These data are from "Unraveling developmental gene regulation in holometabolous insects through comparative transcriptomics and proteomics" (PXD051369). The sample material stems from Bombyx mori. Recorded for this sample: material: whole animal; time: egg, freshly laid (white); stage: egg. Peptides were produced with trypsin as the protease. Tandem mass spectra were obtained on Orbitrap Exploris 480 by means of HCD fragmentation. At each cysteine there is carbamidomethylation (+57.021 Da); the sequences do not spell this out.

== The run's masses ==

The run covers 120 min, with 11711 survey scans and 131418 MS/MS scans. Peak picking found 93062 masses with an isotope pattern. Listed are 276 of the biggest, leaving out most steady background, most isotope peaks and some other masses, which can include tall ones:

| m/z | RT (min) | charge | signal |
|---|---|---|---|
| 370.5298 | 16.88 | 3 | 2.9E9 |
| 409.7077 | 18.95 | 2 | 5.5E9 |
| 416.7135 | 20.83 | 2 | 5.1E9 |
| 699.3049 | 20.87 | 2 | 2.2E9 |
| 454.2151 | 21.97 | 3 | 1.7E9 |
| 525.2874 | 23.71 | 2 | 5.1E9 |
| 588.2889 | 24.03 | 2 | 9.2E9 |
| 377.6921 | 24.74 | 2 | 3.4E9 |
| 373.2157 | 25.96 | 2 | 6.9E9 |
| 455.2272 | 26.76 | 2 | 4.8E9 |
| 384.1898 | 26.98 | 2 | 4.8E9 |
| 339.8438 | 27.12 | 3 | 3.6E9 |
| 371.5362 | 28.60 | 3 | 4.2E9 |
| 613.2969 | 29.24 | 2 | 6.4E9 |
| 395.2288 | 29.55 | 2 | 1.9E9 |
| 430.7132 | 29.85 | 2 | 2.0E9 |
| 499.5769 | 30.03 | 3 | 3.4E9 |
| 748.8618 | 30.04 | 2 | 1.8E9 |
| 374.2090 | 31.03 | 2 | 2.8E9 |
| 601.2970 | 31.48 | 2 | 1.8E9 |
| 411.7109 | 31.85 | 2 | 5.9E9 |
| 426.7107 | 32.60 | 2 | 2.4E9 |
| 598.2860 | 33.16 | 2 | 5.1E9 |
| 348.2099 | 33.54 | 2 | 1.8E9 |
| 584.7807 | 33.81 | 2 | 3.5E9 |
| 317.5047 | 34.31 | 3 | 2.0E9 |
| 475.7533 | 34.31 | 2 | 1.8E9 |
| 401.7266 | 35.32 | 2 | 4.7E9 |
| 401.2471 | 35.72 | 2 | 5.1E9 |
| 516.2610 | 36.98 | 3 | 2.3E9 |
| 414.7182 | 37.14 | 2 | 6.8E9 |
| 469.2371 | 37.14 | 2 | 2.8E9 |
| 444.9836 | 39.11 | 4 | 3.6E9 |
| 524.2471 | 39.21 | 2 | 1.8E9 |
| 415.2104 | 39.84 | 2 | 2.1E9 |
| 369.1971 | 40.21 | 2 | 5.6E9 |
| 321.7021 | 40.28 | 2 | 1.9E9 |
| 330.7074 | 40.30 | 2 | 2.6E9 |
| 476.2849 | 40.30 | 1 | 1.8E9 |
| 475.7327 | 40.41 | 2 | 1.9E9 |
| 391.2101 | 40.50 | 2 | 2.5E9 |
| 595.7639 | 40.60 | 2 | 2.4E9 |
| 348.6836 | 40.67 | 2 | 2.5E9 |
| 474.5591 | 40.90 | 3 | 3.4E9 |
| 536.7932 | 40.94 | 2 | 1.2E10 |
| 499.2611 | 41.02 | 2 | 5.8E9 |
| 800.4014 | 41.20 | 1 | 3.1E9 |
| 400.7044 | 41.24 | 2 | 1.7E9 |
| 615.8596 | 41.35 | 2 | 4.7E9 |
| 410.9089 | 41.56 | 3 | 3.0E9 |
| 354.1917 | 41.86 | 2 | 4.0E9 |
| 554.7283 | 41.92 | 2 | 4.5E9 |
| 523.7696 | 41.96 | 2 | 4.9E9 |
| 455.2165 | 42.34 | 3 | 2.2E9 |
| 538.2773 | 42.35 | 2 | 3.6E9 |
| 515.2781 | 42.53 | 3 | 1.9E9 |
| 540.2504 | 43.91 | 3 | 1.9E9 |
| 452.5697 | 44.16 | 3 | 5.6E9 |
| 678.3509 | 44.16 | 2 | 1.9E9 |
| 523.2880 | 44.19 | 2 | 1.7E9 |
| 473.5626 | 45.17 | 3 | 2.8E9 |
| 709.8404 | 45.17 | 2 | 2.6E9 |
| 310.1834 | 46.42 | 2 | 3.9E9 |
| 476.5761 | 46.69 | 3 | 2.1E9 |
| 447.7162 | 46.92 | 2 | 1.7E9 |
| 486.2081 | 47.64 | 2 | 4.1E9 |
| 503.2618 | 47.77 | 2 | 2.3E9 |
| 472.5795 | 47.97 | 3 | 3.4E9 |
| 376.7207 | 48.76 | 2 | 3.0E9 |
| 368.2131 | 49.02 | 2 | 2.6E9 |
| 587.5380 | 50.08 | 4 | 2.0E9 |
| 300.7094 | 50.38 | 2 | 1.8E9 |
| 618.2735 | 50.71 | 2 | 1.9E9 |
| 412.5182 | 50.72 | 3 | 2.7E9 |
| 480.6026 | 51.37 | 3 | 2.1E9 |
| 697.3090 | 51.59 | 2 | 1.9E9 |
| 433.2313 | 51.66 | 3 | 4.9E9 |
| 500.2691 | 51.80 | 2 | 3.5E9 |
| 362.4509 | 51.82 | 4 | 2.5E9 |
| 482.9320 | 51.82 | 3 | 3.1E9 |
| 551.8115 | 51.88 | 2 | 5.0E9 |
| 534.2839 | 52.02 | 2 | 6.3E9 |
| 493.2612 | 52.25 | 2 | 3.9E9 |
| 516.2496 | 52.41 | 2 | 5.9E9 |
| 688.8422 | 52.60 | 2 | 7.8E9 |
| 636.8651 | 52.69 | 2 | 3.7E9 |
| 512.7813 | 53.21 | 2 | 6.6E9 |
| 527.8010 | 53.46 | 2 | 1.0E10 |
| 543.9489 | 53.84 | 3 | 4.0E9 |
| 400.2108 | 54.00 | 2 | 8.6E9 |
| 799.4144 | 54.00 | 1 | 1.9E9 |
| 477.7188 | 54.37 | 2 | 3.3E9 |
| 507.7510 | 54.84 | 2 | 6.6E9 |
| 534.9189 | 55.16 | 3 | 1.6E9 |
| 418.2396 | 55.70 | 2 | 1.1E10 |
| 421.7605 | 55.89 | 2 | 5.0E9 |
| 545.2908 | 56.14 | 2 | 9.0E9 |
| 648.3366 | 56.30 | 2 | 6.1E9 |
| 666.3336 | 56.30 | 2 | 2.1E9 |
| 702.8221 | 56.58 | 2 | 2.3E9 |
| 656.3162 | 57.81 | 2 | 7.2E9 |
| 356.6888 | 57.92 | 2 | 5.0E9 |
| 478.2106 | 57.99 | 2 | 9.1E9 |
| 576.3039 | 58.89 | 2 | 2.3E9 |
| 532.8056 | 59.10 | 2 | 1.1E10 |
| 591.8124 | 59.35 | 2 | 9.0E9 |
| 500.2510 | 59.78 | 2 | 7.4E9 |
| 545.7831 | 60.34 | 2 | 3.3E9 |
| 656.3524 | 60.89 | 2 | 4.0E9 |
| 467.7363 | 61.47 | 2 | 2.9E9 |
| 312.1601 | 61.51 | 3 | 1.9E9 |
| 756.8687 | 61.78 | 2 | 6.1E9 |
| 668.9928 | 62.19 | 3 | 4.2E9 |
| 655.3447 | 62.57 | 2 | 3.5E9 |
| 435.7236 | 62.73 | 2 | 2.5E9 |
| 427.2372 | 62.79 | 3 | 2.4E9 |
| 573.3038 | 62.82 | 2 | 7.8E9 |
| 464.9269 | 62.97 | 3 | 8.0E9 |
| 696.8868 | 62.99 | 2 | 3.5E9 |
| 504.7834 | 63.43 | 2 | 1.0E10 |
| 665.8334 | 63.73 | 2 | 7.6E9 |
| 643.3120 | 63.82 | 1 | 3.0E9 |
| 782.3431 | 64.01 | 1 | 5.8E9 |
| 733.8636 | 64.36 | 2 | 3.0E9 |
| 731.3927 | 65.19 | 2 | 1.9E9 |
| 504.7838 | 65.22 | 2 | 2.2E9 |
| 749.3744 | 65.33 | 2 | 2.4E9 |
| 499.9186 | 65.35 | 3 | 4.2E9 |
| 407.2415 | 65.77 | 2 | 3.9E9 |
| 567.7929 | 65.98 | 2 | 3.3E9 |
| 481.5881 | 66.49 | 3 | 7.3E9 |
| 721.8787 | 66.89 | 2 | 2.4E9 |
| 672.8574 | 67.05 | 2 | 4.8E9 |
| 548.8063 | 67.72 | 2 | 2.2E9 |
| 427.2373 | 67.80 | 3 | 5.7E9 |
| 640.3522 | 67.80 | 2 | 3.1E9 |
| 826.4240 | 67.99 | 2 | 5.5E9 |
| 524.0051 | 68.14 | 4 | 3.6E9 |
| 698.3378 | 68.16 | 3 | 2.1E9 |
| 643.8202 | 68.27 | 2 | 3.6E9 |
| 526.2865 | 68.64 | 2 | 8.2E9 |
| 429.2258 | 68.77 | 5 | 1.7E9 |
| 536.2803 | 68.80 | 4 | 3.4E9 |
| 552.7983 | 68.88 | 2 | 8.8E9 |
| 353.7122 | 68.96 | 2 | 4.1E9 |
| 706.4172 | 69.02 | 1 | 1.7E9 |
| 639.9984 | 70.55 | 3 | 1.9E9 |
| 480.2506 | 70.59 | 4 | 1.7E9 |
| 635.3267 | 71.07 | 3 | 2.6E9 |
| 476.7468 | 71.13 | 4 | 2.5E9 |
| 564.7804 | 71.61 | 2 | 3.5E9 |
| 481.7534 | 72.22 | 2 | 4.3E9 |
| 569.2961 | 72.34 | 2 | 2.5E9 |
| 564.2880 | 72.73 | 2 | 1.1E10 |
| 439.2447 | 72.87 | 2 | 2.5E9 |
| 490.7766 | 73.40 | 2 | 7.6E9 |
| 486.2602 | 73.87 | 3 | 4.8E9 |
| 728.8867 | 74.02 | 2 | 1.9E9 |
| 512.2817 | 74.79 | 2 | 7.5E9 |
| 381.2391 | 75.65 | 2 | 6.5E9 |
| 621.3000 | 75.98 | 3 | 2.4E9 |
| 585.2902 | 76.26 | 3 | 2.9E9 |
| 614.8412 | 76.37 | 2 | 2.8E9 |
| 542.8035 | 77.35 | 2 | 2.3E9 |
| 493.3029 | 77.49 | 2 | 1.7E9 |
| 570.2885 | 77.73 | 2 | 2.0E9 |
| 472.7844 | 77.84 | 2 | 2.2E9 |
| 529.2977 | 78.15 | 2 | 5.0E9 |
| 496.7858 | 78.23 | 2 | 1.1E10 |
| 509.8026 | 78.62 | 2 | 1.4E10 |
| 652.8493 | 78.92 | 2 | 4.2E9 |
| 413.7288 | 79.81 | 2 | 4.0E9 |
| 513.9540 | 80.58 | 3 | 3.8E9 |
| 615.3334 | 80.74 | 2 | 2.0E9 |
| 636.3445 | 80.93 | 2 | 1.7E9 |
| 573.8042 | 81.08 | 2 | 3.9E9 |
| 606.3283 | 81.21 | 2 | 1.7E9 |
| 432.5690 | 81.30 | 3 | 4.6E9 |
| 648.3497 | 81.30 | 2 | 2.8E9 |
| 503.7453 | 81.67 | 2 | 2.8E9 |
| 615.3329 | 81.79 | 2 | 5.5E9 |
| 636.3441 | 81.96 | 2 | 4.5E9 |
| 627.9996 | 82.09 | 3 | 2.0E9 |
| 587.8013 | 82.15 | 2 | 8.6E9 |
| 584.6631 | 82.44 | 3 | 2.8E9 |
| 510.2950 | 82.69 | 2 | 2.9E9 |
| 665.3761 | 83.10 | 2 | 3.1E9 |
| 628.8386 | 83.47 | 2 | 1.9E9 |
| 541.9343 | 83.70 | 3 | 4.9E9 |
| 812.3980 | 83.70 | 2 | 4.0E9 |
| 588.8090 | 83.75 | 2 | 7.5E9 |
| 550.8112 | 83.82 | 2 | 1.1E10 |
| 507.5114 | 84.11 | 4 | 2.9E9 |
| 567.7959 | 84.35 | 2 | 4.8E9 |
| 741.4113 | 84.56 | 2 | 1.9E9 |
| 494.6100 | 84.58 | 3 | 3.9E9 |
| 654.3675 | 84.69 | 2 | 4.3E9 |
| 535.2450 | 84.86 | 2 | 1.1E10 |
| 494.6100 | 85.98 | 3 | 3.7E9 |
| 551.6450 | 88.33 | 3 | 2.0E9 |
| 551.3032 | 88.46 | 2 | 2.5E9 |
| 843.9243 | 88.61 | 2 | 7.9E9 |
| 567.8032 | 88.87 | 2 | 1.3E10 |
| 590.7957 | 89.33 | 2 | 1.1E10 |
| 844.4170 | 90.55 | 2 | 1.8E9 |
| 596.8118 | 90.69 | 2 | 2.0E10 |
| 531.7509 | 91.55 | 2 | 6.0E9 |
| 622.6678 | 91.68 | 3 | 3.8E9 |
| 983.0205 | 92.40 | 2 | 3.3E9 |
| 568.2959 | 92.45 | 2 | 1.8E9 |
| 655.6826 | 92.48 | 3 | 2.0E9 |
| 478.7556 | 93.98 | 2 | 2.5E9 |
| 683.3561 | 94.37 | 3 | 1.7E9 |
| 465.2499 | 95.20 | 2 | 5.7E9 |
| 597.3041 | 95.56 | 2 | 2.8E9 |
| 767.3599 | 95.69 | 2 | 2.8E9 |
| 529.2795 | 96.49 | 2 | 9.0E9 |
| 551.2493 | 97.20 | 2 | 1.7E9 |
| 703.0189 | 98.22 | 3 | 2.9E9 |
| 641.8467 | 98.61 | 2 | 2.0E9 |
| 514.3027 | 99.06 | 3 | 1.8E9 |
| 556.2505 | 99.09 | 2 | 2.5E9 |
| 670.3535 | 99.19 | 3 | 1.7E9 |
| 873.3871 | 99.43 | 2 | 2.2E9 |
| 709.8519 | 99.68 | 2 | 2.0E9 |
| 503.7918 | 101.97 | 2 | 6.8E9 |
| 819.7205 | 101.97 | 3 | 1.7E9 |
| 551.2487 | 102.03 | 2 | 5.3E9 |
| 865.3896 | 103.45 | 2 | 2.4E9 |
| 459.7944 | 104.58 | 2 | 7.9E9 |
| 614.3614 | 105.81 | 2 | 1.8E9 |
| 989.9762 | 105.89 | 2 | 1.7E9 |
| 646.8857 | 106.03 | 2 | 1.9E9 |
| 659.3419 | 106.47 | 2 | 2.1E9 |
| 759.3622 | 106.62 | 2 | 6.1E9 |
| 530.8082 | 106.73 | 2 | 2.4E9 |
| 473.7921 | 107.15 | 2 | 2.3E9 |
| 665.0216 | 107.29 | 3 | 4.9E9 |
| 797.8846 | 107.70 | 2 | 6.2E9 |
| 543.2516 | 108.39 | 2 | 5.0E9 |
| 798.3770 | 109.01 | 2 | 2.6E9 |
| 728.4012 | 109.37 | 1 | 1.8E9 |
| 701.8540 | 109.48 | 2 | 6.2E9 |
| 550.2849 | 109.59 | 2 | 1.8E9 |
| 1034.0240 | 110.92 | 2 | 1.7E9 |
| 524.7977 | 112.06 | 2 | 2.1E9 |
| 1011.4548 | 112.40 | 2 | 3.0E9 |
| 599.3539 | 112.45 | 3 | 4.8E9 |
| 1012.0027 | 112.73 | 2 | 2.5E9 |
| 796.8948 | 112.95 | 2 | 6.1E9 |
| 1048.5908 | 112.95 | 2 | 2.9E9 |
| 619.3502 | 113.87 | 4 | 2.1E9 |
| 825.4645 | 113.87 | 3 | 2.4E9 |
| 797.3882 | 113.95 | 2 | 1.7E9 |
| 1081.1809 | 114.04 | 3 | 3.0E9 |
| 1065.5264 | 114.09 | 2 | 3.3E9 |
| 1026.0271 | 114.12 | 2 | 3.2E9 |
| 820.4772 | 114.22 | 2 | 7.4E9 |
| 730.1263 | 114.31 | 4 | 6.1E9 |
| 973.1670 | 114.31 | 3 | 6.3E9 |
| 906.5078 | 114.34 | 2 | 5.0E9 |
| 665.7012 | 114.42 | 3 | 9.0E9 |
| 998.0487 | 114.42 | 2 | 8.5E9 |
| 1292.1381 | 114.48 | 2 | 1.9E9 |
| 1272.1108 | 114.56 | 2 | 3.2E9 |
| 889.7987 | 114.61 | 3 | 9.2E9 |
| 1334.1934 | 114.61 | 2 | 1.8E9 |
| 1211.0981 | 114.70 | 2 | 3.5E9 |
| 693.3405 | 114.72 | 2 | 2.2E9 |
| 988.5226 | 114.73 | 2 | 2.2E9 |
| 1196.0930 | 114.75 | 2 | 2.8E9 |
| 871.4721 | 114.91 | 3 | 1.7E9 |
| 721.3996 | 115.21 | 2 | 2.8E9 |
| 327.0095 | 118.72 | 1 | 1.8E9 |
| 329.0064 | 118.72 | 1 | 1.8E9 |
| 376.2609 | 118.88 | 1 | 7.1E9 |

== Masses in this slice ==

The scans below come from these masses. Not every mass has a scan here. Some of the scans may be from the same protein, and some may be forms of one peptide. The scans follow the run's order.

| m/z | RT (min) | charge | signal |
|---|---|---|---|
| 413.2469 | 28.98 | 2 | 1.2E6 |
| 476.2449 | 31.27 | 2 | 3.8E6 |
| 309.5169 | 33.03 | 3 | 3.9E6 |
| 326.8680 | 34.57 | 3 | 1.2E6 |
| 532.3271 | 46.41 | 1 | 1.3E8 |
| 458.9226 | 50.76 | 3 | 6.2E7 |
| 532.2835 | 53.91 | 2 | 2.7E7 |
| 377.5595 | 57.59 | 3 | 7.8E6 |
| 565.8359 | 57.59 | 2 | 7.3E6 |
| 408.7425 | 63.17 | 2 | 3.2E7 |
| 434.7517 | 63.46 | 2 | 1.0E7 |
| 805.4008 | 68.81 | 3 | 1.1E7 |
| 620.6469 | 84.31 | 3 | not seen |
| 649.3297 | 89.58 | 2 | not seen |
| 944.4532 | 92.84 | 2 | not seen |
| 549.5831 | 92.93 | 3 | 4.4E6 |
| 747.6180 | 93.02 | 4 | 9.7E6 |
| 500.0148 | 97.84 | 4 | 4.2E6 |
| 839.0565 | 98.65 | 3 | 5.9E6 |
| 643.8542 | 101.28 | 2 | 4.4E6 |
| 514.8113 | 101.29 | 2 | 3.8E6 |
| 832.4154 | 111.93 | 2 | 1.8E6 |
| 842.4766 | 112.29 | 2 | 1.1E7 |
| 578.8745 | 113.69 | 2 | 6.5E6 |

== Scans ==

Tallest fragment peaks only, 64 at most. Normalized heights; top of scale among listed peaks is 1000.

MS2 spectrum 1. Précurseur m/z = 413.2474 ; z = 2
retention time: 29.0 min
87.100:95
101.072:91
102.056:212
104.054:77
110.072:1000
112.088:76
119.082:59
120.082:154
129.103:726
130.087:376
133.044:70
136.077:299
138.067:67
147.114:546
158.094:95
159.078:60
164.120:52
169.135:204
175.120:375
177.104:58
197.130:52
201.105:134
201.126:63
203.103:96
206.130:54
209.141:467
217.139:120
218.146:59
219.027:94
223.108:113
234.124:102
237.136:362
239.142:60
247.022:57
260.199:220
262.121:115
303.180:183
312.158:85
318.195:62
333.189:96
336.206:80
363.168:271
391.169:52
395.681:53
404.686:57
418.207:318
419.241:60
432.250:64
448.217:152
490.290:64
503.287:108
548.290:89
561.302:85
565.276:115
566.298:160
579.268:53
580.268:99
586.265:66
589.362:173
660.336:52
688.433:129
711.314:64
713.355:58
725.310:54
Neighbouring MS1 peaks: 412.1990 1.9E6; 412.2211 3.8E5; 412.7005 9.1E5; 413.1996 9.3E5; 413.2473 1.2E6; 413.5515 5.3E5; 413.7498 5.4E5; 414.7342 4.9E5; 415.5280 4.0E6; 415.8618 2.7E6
Top candidate: HVVTELK (0.99)
Protein: a variant or close relative of GB1/RHD3-type G domain-containing protein (101737960, A0A8R2ANI8)
Peak labels:
- 110.072: Imm-H
- 129.103: y1-H2O
- 147.114: y1
- 209.141: a2
- 130.087: y1-NH3
- 237.136: b2
- 260.199: y2
- 102.056: Imm-E
- 589.362: y5
- 566.298: b5
- 688.433: y6
- 548.290: b5-H2O
- 336.206: b3
- 490.290: y4
- 318.195: b3-H2O
- 419.241: b4-H2O

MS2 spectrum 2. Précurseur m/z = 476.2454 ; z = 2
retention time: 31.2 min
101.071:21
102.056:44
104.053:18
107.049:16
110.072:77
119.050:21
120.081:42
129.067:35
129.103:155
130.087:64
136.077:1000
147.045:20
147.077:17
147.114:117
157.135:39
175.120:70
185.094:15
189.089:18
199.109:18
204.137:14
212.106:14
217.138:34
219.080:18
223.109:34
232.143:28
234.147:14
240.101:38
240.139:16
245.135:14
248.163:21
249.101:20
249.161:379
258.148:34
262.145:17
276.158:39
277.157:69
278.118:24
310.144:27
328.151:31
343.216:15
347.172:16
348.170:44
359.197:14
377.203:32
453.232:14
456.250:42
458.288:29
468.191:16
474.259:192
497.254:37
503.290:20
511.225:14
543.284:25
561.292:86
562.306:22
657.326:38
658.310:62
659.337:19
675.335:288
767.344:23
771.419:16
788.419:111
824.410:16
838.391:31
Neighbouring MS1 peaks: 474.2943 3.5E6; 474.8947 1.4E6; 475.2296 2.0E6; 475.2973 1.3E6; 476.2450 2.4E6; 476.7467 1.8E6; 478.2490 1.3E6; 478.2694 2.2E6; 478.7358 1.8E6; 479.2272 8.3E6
Top candidate: YLNSPTEK (0.99)
Protein: GB1/RHD3-type G domain-containing protein (101737960, A0A8R2ANI8)
Peak labels:
- 136.077: Imm-Y
- 249.161: a2
- 675.335: y6
- 474.259: y4
- 129.103: y1-H2O
- 147.114: y1
- 788.419: y7
- 561.292: y5
- 277.157: b2
- 130.087: y1-NH3
- 658.310: y6-NH3
- 102.056: Imm-E
- 456.250: y4-H2O
- 276.158: y2
- 657.326: y6-H2O
- 258.148: y2-H2O
- 377.203: y3
- 328.151: internal PTE
- 310.144: internal PTE-H2O
- 543.284: y5-H2O
- 199.109: internal PT
- 185.094: internal SP
- 359.197: y3-H2O

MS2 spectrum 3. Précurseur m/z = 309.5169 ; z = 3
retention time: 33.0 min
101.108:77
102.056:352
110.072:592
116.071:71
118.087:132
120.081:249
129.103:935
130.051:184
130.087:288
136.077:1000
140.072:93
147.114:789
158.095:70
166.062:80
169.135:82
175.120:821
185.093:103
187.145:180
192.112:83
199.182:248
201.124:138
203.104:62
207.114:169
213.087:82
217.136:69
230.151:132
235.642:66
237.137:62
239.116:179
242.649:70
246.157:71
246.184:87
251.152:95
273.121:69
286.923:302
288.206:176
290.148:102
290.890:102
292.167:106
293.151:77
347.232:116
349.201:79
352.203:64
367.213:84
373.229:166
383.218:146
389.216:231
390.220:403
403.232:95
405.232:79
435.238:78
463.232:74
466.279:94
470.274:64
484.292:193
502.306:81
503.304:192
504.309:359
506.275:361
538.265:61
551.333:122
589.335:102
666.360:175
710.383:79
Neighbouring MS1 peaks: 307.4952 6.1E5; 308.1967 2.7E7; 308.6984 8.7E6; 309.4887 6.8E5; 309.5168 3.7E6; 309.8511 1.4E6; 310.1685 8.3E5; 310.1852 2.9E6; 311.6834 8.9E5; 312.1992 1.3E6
Top candidate: no confident match

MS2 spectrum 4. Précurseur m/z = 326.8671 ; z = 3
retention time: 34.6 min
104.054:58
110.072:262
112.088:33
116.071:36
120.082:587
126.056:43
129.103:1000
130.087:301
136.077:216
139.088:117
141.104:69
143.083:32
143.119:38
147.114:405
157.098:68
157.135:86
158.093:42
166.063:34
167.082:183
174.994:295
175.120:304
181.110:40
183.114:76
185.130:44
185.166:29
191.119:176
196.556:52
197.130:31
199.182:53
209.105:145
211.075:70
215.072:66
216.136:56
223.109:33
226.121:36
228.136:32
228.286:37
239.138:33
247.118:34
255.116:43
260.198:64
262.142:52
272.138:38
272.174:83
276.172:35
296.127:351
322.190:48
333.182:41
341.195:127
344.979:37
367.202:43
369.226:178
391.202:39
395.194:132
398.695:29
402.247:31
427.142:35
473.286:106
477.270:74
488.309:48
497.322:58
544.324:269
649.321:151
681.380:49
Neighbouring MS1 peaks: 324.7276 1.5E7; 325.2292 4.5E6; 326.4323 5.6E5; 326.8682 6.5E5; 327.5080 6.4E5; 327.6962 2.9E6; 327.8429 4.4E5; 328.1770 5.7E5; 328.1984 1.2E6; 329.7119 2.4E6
Top candidate: IIAHAAINR (0.98)
Protein: Epg5-like TPR domain-containing protein (A0A8R2QVZ9)
Peak labels:
- 175.120: y1
- 544.324: y5
- 110.072: Imm-H
- 341.195: y6(2+)
- 473.286: y4
- 199.182: a2
- 681.380: y6
- 158.093: y1-NH3
- 272.138: y2-NH3
- 112.088: Imm-R-NH3
- 402.247: y3

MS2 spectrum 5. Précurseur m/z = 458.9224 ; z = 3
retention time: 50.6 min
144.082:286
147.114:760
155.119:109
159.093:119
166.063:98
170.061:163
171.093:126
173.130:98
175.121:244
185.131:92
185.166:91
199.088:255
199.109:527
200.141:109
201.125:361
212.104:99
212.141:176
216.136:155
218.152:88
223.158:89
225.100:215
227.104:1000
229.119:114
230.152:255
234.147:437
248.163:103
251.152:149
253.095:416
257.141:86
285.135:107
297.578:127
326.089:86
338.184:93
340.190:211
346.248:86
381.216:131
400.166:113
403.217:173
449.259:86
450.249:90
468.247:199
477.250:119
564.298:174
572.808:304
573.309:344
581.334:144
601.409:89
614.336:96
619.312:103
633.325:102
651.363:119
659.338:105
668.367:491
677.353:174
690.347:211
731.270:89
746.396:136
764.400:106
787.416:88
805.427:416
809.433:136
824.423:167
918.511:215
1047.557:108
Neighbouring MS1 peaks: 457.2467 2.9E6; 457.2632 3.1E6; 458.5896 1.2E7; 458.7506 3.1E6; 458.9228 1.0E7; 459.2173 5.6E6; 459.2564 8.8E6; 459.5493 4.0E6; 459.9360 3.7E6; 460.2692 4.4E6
Top candidate: unassigned

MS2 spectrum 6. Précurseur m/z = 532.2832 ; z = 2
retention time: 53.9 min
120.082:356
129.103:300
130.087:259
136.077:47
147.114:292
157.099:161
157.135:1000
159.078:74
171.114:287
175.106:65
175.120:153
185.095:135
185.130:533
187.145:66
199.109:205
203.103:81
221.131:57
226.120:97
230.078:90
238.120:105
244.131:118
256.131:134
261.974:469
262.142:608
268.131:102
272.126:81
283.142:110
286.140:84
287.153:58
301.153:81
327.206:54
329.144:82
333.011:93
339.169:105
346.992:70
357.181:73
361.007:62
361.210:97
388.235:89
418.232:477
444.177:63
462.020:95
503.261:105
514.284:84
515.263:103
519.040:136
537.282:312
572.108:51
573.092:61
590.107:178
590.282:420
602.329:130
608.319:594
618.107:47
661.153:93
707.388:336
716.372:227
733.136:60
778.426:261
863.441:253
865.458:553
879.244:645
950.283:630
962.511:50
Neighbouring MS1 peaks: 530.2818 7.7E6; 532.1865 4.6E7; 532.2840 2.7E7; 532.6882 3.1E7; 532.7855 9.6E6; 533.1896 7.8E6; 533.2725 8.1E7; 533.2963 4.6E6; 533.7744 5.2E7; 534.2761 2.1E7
Top candidate: TPSAVAGAFSR (0.99)
Protein: Mitochondrial ATP synthase F chain (A0A8R2AQH8)
Peak labels:
- 608.319: y6
- 865.458: y9
- 120.082: Imm-F
- 707.388: y7
- 537.282: y5
- 171.114: a2
- 778.426: y8
- 199.109: b2
- 175.120: y1
- 256.131: internal PSA
- 339.169: b4-H2O
- 238.120: internal PSA-H2O
- 268.131: b3-H2O
- 286.140: b3
- 357.181: b4
- 962.511: y10

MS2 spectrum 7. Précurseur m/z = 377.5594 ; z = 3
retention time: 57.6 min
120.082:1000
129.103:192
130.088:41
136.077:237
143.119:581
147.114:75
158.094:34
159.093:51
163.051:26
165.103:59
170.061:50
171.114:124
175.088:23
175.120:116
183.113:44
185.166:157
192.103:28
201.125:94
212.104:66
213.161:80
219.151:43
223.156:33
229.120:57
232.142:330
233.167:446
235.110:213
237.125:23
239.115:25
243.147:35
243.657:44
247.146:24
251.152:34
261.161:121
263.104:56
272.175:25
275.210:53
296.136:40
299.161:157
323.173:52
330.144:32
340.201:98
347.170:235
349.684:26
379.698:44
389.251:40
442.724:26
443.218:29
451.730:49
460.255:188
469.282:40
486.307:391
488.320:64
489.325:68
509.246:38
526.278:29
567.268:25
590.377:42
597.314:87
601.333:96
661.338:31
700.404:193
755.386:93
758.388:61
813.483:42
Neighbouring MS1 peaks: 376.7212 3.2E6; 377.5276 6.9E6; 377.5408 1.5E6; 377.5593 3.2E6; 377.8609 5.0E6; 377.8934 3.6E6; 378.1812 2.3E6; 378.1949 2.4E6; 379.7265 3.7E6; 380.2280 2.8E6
Top candidate: AVFIVDPNKK (0.99)
Protein: 1-Cys peroxiredoxin (692792, Q2F6C8)
Peak labels:
- 120.082: Imm-F
- 143.119: a2
- 486.307: y4
- 700.404: y6
- 129.103: y1-H2O
- 171.114: b2
- 340.201: internal PNK
- 601.333: y5
- 147.114: y1
- 275.210: y2
- 243.657: y4(2+)
- 813.483: y7
- 130.088: y1-NH3
- 389.251: y3
- 469.282: y4-NH3

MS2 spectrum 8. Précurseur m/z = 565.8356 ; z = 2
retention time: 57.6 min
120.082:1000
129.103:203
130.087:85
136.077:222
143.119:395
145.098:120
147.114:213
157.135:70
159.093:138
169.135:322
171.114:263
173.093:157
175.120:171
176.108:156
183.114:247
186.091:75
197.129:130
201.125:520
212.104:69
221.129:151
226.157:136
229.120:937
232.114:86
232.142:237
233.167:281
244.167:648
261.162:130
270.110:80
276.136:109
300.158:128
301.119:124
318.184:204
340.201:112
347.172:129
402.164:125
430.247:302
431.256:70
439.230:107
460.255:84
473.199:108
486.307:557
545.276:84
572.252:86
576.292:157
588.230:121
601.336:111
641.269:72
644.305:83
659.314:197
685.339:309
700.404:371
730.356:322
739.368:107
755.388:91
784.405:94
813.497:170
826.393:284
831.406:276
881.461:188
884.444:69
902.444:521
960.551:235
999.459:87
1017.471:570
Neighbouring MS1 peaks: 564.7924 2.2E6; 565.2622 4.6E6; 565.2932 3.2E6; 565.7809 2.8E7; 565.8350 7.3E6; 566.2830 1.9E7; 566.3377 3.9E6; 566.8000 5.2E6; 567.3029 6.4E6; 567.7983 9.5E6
Same neutral mass as scan 7, at another charge and at about the same time. Recurring here: scan 7's b2, y1, y4, y5, y6 and y7.
Top candidate: AVFIVDPNKK (0.99)
Protein: 1-Cys peroxiredoxin (692792, Q2F6C8)
Peak labels:
- 120.082: Imm-F
- 486.307: y4
- 143.119: a2
- 700.404: y6
- 171.114: b2
- 960.551: y8
- 147.114: y1
- 318.184: b3
- 129.103: y1-H2O
- 813.497: y7
- 340.201: internal PNK
- 601.336: y5
- 130.087: y1-NH3
Another precursor seems to contribute: IDATANDWPK (2+), giving b2 229.120, y2 244.167, b3 300.158, y3 430.247, y4 545.276, y6 730.356, y7 831.406, y8 902.444, y9 1017.471

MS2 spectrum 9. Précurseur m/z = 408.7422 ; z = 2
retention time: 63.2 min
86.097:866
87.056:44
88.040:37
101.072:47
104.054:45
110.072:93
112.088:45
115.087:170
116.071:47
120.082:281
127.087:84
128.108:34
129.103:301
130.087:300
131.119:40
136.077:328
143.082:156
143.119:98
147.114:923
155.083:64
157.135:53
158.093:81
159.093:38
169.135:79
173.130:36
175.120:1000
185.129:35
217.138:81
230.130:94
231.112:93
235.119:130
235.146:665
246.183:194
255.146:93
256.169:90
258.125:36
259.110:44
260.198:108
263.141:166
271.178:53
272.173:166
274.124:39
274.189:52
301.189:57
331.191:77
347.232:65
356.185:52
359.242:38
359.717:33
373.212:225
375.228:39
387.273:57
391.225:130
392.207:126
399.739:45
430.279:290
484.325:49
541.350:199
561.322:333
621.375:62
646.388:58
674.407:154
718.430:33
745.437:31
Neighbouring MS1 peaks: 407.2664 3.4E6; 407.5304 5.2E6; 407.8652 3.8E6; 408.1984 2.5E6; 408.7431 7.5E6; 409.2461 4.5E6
Top candidate: AALMAAIR (0.99)
Protein: GB1/RHD3-type G domain-containing protein (101737960, A0A8R2ANI8)
Peak labels:
- 175.120: y1
- 86.097: Imm-L/I
- 561.322: y5
- 430.279: y4
- 115.087: a2
- 143.082: b2
- 674.407: y6
- 256.169: b3
- 158.093: y1-NH3
- 271.178: y2-NH3
- 112.088: Imm-R-NH3
- 399.739: prec-H2O(2+)
- 104.054: Imm-M
- 274.124: internal MAA
- 359.242: y3
- 745.437: y7

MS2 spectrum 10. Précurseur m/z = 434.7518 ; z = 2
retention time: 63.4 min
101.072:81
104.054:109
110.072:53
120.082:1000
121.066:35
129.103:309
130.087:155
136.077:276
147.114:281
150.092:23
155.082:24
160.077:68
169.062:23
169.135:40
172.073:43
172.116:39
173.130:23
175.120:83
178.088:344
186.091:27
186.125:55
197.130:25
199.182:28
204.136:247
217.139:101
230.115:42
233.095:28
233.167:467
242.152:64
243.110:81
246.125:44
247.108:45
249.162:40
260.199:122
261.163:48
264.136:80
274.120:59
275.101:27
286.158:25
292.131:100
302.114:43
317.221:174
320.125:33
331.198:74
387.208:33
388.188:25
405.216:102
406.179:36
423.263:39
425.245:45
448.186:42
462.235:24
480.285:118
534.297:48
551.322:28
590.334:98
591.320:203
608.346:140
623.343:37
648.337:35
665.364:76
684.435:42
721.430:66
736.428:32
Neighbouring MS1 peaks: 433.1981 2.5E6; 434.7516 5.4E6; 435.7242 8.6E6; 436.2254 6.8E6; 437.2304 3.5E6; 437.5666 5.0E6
Top candidate: FIQYLGK (0.99)
Protein: GB1/RHD3-type G domain-containing protein (101737960, A0A8R2ANI8)
Peak labels:
- 120.082: Imm-F
- 233.167: a2
- 129.103: y1-H2O
- 147.114: y1
- 136.077: Imm-Y
- 204.136: y2
- 591.320: y5-NH3
- 317.221: y3
- 130.087: y1-NH3
- 608.346: y5
- 480.285: y4
- 405.216: internal IQY
- 292.131: internal QY
- 101.072: Imm-Q
- 264.136: internal QY-CO
- 665.364: b5
- 721.430: y6
- 242.152: internal IQ
- 186.125: y2-H2O
- 261.163: b2
- 462.235: internal QYLG

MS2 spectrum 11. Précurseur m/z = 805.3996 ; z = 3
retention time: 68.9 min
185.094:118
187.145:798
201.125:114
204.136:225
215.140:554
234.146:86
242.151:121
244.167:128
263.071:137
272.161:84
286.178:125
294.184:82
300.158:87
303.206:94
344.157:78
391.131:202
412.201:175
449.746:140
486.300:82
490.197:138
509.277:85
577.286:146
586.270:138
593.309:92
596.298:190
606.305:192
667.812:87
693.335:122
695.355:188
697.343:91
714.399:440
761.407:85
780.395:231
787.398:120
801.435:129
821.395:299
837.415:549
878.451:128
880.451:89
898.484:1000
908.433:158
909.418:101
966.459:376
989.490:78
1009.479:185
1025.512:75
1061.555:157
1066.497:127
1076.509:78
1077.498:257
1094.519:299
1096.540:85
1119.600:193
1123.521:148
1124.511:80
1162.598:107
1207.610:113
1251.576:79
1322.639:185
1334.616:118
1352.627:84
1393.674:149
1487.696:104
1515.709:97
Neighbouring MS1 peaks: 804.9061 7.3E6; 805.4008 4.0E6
Top candidate: unknown

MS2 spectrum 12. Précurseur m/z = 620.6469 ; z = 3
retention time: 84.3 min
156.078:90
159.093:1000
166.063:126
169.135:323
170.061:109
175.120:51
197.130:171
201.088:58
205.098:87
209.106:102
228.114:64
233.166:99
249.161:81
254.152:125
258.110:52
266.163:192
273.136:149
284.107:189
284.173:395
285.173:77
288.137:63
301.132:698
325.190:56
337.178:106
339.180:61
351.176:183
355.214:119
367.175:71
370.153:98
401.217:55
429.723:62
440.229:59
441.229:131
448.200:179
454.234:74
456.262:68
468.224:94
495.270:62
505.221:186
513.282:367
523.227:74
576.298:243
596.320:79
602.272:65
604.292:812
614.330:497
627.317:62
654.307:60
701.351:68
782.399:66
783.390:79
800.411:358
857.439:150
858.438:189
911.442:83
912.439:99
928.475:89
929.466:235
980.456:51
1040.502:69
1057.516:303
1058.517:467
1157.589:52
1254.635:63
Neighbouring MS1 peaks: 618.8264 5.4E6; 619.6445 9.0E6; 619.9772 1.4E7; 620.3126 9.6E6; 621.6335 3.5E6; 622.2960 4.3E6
Top candidate: TDGAASVVDKGGHSRSTGR at M+2 (0.25); or none of these (0.75)
Protein: F-box domain-containing protein (A0A8R2C9R6), if the peptide is right
Peak labels:
- 1058.517: b12
- 800.411: y7
- 929.466: prec(2+)
- 858.438: y8 13C
- 857.439: y8
- 783.390: y7-NH3
- 1040.502: b12-H2O
- 701.351: b8
- 782.399: y7-H2O
- 602.272: b7
- 1157.589: y11
- 175.120: y1

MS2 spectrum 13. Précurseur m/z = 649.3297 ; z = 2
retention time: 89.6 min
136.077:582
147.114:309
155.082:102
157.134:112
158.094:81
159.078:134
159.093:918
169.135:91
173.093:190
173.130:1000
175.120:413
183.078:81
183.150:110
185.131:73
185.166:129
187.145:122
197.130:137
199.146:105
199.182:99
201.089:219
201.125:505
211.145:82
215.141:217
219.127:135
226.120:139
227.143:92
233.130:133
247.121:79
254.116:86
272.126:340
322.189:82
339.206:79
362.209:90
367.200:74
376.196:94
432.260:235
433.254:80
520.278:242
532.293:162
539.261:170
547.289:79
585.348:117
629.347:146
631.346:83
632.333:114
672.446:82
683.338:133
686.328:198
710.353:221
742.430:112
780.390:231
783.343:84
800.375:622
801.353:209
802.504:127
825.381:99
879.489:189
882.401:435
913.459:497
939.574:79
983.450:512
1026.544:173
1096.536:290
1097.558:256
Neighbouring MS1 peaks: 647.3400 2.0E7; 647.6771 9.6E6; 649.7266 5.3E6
Top candidate: EAALLNFYSNR (0.90)
Protein: GB1/RHD3-type G domain-containing protein (101737960, A0A8R2ANI8)
Peak labels:
- 800.375: y6
- 136.077: Imm-Y
- 913.459: y7
- 175.120: y1
- 272.126: b3
- 201.089: b2
- 686.328: y5
- 173.093: a2
- 1026.544: y8
- 539.261: y4
- 376.196: y3
- 254.116: b3-H2O
- 783.343: y6-NH3
- 183.078: b2-H2O
- 158.094: y1-NH3
- 367.200: b4-H2O

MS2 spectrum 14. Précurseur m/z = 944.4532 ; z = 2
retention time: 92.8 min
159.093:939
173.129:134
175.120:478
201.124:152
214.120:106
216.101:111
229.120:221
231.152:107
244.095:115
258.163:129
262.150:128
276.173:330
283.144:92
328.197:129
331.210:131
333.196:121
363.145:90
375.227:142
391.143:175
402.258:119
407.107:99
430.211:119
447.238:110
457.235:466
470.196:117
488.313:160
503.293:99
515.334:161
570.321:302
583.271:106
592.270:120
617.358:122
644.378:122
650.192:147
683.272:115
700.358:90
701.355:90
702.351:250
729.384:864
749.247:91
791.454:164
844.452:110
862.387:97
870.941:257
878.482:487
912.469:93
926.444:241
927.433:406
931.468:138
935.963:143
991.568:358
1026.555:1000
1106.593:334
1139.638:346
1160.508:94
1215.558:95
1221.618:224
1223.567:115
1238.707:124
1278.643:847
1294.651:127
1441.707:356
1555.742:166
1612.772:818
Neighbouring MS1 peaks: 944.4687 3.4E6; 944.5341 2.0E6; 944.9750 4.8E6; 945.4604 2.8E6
Top candidate: AGDDCMVLPTVPEDQIK (0.80); or none of these (0.20)
Protein: 1-Cys peroxiredoxin (692792, Q2F6C8), if the peptide is right
Peak labels:
- 1026.555: y9
- 729.384: y6
- 1139.638: y10
- 570.321: y10(2+)
- 650.192: b6
- 1238.707: y11
- 244.095: b3
- 216.101: a3
- 407.107: internal DCM
- 912.469: y8-NH3
Another precursor seems to contribute: FKGNYGDDISFELAGVR (2+), giving y1 175.120, b2 276.173, y3 331.210, b3 333.196, b4 447.238, y5 515.334, y6 644.378, y8 878.482, y9 991.568, y10 1106.593, y11 1221.618, y12 1278.643, y13 1441.707, y14 1555.742, y15 1612.772

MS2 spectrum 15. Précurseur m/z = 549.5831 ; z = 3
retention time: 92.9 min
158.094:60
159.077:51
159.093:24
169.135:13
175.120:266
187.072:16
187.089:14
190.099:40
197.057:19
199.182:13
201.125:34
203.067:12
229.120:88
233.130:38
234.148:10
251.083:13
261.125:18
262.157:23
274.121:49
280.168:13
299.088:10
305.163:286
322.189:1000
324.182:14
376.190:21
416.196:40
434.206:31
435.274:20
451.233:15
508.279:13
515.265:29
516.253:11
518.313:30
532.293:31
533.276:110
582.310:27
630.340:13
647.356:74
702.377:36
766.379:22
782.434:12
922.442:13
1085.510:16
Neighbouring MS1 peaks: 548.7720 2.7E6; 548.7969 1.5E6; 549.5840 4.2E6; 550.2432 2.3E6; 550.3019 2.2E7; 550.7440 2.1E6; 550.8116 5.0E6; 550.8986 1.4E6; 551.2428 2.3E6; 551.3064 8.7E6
Top candidate: DWPYYYEHAFGAK (0.90)
Protein: GB1/RHD3-type G domain-containing protein (101737960, A0A8R2ANI8)
Peak labels:
- 274.121: a2
- 201.125: y2-NH3
- 159.093: Imm-W
- 1085.510: y9
- 922.442: y8
- 630.340: y6

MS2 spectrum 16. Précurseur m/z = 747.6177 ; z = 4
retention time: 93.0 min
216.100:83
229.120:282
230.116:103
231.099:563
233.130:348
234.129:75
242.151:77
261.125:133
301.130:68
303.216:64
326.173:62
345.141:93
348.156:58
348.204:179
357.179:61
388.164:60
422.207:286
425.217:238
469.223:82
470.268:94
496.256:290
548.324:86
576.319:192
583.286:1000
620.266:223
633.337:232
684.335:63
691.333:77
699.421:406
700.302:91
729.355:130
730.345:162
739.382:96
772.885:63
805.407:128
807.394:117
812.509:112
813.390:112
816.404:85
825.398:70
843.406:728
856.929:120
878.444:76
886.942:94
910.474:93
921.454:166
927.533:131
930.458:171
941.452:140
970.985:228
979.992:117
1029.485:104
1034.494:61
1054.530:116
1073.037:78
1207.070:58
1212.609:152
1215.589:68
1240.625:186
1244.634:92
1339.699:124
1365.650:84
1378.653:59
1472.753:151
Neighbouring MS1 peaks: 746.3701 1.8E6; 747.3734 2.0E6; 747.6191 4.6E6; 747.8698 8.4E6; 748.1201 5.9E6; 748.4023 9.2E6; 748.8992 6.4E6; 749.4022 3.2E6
Top candidate: MADLEAVLADVSYLMAM[Oxidation]EKSKCTPAAR (0.20); or MADLEAVLADVSYLM[Oxidation]AMEKSKCTPAAR (0.10); or MADLEAVLADVSYLMAMEKSKCTP[Oxidation]AAR (0.10); or none of these (0.60)
Protein: G protein-coupled receptor kinase (A0A8R2LWN3), if the peptide is right
Peak labels under the best match:
- 970.985: y17-H2O(2+)
- 930.458: y16(2+)
- 921.454: y16-H2O(2+)
- 730.345: b7
- 805.407: y14(2+)
- 979.992: y17(2+)
- 1029.485: b10
- 886.942: y15(2+)
- 1365.650: y12
- 1215.589: b12
- 1378.653: b13

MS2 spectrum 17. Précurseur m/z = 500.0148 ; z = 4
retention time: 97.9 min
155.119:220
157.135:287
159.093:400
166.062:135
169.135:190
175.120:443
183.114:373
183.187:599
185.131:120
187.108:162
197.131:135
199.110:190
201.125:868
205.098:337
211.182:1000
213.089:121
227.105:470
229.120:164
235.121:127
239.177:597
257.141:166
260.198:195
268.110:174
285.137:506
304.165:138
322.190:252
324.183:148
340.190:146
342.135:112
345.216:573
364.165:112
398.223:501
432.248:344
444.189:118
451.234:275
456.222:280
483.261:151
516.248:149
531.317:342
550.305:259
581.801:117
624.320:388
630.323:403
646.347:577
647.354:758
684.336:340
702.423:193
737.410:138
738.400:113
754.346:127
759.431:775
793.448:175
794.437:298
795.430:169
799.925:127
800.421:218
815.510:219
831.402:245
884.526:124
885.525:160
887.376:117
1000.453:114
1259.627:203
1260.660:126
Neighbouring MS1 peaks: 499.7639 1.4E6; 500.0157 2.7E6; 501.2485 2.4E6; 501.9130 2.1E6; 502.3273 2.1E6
Top candidate: LFHPELPDEMEREILK at M+1 (0.85); or none of these (0.15)
Protein: GB1/RHD3-type G domain-containing protein (101737960, A0A8R2ANI8)
Peak labels:
- 398.223: b3
- 630.323: y10(2+)
- 624.320: b5
- 800.421: y13(2+) 13C
- 1259.627: y10
- 260.198: y2
- 737.410: b6
- 799.925: y13(2+)
- 581.801: y9(2+)

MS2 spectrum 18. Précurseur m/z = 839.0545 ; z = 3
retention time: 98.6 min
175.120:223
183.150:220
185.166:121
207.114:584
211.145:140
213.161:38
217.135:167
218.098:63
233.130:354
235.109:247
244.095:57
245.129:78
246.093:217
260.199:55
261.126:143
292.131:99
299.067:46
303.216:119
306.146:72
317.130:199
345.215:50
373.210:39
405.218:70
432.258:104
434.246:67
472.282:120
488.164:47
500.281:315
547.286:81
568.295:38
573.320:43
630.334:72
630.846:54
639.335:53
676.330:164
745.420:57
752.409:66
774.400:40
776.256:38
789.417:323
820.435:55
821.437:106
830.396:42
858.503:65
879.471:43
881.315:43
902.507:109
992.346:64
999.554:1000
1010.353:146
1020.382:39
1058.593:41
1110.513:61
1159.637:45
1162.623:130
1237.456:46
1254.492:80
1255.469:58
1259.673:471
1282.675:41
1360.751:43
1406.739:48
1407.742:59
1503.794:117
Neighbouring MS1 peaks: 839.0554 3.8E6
Top candidate: SFAGCNEDEPFPYPIIEDEKR at M+2 (0.99)
Protein: 1-Cys peroxiredoxin (692792, Q2F6C8)
Peak labels:
- 999.554: y8
- 207.114: a2
- 1259.673: y10
- 233.130: internal PY-CO
- 789.417: y6
- 500.281: y8(2+)
- 235.109: b2
- 175.120: y1
- 183.150: internal PI-CO
- 217.135: internal PF-CO
- 676.330: y5
- 1010.353: b9
- 261.126: internal PY
- 211.145: internal PI
- 1162.623: y9
- 303.216: y2
- 1503.794: y12
- 902.507: y7
- 432.258: y3
- 547.286: y4
- 1254.492: b11
- 245.129: internal PF
- 630.334: y10(2+)
- 306.146: b3
- 992.346: b9-H2O
- 1407.742: y11 13C
- 244.095: internal NE
- 1406.739: y11
- 488.164: internal NEDE
- 1237.456: b11-NH3
- 881.315: b8

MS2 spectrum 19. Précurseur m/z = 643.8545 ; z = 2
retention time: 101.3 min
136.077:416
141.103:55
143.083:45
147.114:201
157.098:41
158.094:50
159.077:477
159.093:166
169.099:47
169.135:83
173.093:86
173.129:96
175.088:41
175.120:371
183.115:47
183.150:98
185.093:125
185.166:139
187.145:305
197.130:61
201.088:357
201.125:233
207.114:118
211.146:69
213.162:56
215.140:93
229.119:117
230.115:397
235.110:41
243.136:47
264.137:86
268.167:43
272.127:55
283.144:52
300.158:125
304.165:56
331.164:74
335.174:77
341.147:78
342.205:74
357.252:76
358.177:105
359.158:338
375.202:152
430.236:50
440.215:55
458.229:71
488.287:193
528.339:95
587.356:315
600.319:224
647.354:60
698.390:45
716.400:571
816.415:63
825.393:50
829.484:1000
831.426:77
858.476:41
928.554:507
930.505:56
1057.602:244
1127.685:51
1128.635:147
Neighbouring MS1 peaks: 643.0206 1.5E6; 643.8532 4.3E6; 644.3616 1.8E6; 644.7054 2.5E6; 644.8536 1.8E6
Top candidate: SAAEVLEVIAER (0.99)
Protein: RING-type domain-containing protein (A0A8R2M360)
Peak labels:
- 829.484: y7
- 716.400: y6
- 928.554: y8
- 159.077: b2
- 230.115: b3
- 175.120: y1
- 201.088: internal AE
- 359.158: b4
- 587.356: y5
- 1057.602: y9
- 201.125: internal EV-CO
- 488.287: y4
- 375.202: y3
- 1128.635: y10
- 185.166: internal VL-CO
- 300.158: internal AEV
- 229.119: internal EV
- 358.177: y3-NH3
- 215.140: internal LE-CO
- 173.093: internal AE-CO
- 341.147: b4-H2O
- 342.205: internal EVL
- 331.164: a4
- 458.229: b5
- 213.162: internal VL
- 304.165: y2
- 440.215: b5-H2O
- 272.127: internal AAE
- 430.236: a5
- 158.094: y1-NH3
- 243.136: internal LE
- 143.083: internal AA
- 698.390: y6-H2O

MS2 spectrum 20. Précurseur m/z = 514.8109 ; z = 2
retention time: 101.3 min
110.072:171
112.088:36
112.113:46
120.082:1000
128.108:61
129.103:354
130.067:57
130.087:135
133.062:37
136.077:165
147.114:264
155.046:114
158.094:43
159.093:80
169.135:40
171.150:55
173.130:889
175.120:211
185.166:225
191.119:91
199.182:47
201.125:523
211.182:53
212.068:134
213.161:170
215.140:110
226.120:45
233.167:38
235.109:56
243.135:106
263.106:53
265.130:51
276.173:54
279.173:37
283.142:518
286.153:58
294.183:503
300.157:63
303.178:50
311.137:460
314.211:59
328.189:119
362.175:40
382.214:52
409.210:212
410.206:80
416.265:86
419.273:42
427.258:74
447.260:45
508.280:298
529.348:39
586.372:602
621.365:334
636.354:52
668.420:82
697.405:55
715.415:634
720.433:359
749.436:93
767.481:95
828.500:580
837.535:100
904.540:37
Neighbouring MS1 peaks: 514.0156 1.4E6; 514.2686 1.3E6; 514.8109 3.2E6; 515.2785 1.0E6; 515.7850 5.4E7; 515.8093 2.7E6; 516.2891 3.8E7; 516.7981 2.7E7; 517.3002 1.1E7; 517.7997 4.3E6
Top candidate: SLLEGLLQR (0.99)
Protein: G protein-coupled receptor kinase (A0A8R2LWN3)
Peak labels:
- 173.130: a2
- 715.415: y6
- 586.372: y5
- 828.500: y7
- 201.125: b2
- 175.120: y1
- 416.265: y3
- 300.157: internal LEG
- 314.211: b3
- 286.153: y2-NH3
- 697.405: y6-H2O
- 303.178: y2
- 158.094: y1-NH3
- 529.348: y4
- 112.088: Imm-R-NH3

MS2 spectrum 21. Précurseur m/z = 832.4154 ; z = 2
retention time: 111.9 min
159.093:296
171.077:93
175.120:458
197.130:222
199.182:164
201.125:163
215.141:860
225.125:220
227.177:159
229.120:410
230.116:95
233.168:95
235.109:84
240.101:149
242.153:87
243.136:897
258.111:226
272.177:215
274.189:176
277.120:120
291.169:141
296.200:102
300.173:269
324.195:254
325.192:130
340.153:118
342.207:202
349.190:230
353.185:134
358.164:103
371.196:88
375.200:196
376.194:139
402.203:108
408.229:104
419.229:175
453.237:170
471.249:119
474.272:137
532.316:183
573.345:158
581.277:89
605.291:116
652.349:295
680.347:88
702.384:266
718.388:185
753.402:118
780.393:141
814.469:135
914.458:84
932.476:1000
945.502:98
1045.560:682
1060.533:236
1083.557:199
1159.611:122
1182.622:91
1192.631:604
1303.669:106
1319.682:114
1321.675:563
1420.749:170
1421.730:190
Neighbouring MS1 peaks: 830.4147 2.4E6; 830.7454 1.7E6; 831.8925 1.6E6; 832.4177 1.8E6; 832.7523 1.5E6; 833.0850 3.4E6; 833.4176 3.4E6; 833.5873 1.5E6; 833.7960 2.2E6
Top candidate: ELDFVDNLITDDVR (0.99)
Protein: Protein farnesyltransferase/geranylgeranyltransferase type-1 subunit alpha (FNTA, E2QC36)
Peak labels:
- 243.136: b2
- 215.141: a2
- 175.120: y1
- 1060.533: y9
- 225.125: b2-H2O
- 718.388: y6
- 274.189: y2
- 1159.611: y10
- 340.153: b3-H2O
- 605.291: y5
- 358.164: b3
- 945.502: y8

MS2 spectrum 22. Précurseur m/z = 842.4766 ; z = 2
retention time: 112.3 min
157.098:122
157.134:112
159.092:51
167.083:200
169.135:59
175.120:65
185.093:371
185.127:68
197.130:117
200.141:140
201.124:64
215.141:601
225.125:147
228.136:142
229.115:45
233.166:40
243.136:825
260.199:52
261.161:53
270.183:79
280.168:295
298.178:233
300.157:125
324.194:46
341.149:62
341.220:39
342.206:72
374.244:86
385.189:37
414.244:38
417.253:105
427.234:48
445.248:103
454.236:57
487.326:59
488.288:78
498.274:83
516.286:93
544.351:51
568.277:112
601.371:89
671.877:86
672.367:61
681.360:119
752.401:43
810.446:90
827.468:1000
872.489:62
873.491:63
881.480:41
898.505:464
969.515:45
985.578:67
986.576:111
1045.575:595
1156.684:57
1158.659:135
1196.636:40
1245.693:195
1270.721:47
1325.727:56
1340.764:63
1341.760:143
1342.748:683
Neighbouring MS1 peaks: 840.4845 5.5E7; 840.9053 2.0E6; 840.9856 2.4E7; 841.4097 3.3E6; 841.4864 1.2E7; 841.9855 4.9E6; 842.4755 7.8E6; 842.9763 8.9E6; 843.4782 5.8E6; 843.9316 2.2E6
Top candidate: ELVPSIFAPENLNIK (0.99)
Protein: GB1/RHD3-type G domain-containing protein (101737960, A0A8R2ANI8)
Peak labels:
- 827.468: y7
- 243.136: b2
- 1342.748: y12
- 215.141: a2
- 1045.575: y9
- 898.505: y8
- 185.093: internal PS
- 280.168: internal PSI-H2O
- 298.178: internal PSI
- 167.083: internal PS-H2O
- 1245.693: y11
- 225.125: b2-H2O
- 228.136: internal NL
- 200.141: internal NL-CO
- 1158.659: y10
- 157.098: internal PS-CO
- 681.360: internal PENLNI
- 197.130: internal VP
- 568.277: internal PENLN
- 445.248: internal PSIF
- 516.286: internal PSIFA
- 810.446: y7-NH3
- 601.371: y5
- 671.877: y12(2+)
- 374.244: y3
- 342.206: b3
- 201.124: internal SI
- 341.149: internal PEN
- 487.326: y4
- 169.135: internal VP-CO
- 454.236: internal PENL
- 1325.727: y12-NH3
- 261.161: internal IF
- 260.199: y2
- 324.194: b3-H2O
- 881.480: y8-NH3
- 233.166: internal IF-CO
- 341.220: internal LNI

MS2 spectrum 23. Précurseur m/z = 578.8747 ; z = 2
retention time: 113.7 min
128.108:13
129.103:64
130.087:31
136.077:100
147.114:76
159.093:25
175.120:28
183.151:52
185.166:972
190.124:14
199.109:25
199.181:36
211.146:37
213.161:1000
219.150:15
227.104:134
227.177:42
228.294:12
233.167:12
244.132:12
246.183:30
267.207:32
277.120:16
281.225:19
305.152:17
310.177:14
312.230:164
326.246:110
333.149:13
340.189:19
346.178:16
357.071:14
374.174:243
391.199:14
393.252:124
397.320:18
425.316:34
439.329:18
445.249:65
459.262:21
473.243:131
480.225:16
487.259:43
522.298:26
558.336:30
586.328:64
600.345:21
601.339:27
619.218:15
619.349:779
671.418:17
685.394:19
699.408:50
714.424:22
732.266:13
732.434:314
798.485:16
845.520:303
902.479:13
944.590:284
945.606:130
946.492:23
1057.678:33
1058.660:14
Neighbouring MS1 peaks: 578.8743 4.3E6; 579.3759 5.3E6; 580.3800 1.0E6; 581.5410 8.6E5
Top candidate: VLVLLPEFVK (0.99)
Protein: 1-Cys peroxiredoxin (692792, Q2F6C8)
Peak labels:
- 213.161: b2
- 185.166: a2
- 619.349: y5
- 732.434: y6
- 845.520: y7
- 944.590: y8
- 374.174: internal PEF
- 312.230: b3
- 227.104: internal PE
- 473.243: internal PEFV
- 393.252: y3
- 326.246: internal LVL
- 147.114: y1
- 129.103: y1-H2O
- 183.151: internal LP-CO
- 487.259: internal LPEF
- 227.177: internal LL
- 211.146: internal LP
- 199.181: internal LL-CO
- 425.316: b4
- 1057.678: y9
- 130.087: y1-NH3
- 246.183: y2
- 601.339: y5-H2O
- 522.298: y4
- 199.109: internal PE-CO
- 714.424: y6-H2O
- 340.189: internal LPE
- 397.320: a4
- 439.329: internal LVLL
- 277.120: internal EF
- 310.177: y5(2+)

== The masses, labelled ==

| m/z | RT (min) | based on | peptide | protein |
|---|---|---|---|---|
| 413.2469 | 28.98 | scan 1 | HVVTELK | a variant or close relative of GB1/RHD3-type G domain-containing protein (A0A8R2ANI8) |
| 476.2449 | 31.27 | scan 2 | YLNSPTEK | GB1/RHD3-type G domain-containing protein (A0A8R2ANI8) |
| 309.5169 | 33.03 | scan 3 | not assigned | - |
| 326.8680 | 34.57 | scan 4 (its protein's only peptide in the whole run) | IIAHAAINR | Epg5-like TPR domain-containing protein (A0A8R2QVZ9) (rests on one peptide) |
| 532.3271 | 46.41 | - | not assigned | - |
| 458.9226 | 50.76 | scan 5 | not assigned | - |
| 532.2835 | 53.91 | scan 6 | TPSAVAGAFSR | Mitochondrial ATP synthase F chain (A0A8R2AQH8) |
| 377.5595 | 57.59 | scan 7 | AVFIVDPNKK | 1-Cys peroxiredoxin (Q2F6C8) |
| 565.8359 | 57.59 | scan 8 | AVFIVDPNKK | 1-Cys peroxiredoxin (Q2F6C8) |
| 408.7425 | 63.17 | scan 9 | AALMAAIR | GB1/RHD3-type G domain-containing protein (A0A8R2ANI8) |
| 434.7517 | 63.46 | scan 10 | FIQYLGK | GB1/RHD3-type G domain-containing protein (A0A8R2ANI8) |
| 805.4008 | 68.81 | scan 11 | not assigned | - |
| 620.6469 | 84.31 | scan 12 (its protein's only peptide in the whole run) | TDGAASVVDKGGHSRSTGR at M+2 (only a guess) | F-box domain-containing protein (A0A8R2C9R6), if the peptide is right (rests on one peptide) |
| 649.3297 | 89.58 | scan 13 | EAALLNFYSNR | GB1/RHD3-type G domain-containing protein (A0A8R2ANI8) |
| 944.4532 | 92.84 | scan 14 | AGDDCMVLPTVPEDQIK (uncertain) | 1-Cys peroxiredoxin (Q2F6C8), if the peptide is right |
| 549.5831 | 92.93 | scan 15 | DWPYYYEHAFGAK | GB1/RHD3-type G domain-containing protein (A0A8R2ANI8) |
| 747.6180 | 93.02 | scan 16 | MADLEAVLADVSYLMAM[Oxidation]EKSKCTPAAR (only a guess) | G protein-coupled receptor kinase (A0A8R2LWN3), if the peptide is right |
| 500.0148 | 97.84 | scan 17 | LFHPELPDEMEREILK at M+1 | GB1/RHD3-type G domain-containing protein (A0A8R2ANI8) |
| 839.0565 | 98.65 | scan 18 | SFAGCNEDEPFPYPIIEDEKR at M+2 | 1-Cys peroxiredoxin (Q2F6C8) |
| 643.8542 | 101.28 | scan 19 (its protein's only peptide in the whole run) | SAAEVLEVIAER | RING-type domain-containing protein (A0A8R2M360) (rests on one peptide) |
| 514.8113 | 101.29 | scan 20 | SLLEGLLQR | G protein-coupled receptor kinase (A0A8R2LWN3) |
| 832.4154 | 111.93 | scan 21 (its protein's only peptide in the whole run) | ELDFVDNLITDDVR | FNTA (rests on one peptide) |
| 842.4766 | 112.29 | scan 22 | ELVPSIFAPENLNIK | GB1/RHD3-type G domain-containing protein (A0A8R2ANI8) |
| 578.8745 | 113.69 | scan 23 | VLVLLPEFVK | 1-Cys peroxiredoxin (Q2F6C8) |

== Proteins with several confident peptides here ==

- Scans 1, 2, 9, 10, 13, 15, 17 and 22: 8 peptides of GB1/RHD3-type G domain-containing protein (101737960, A0A8R2ANI8) or of its close relatives.
- Scans 7, 8, 18 and 23: 3 peptides of 1-Cys peroxiredoxin (692792, Q2F6C8). These scans cover residues 51-60, 85-105 and 130-139 of its 223 residues. Scan 14 may belong here too.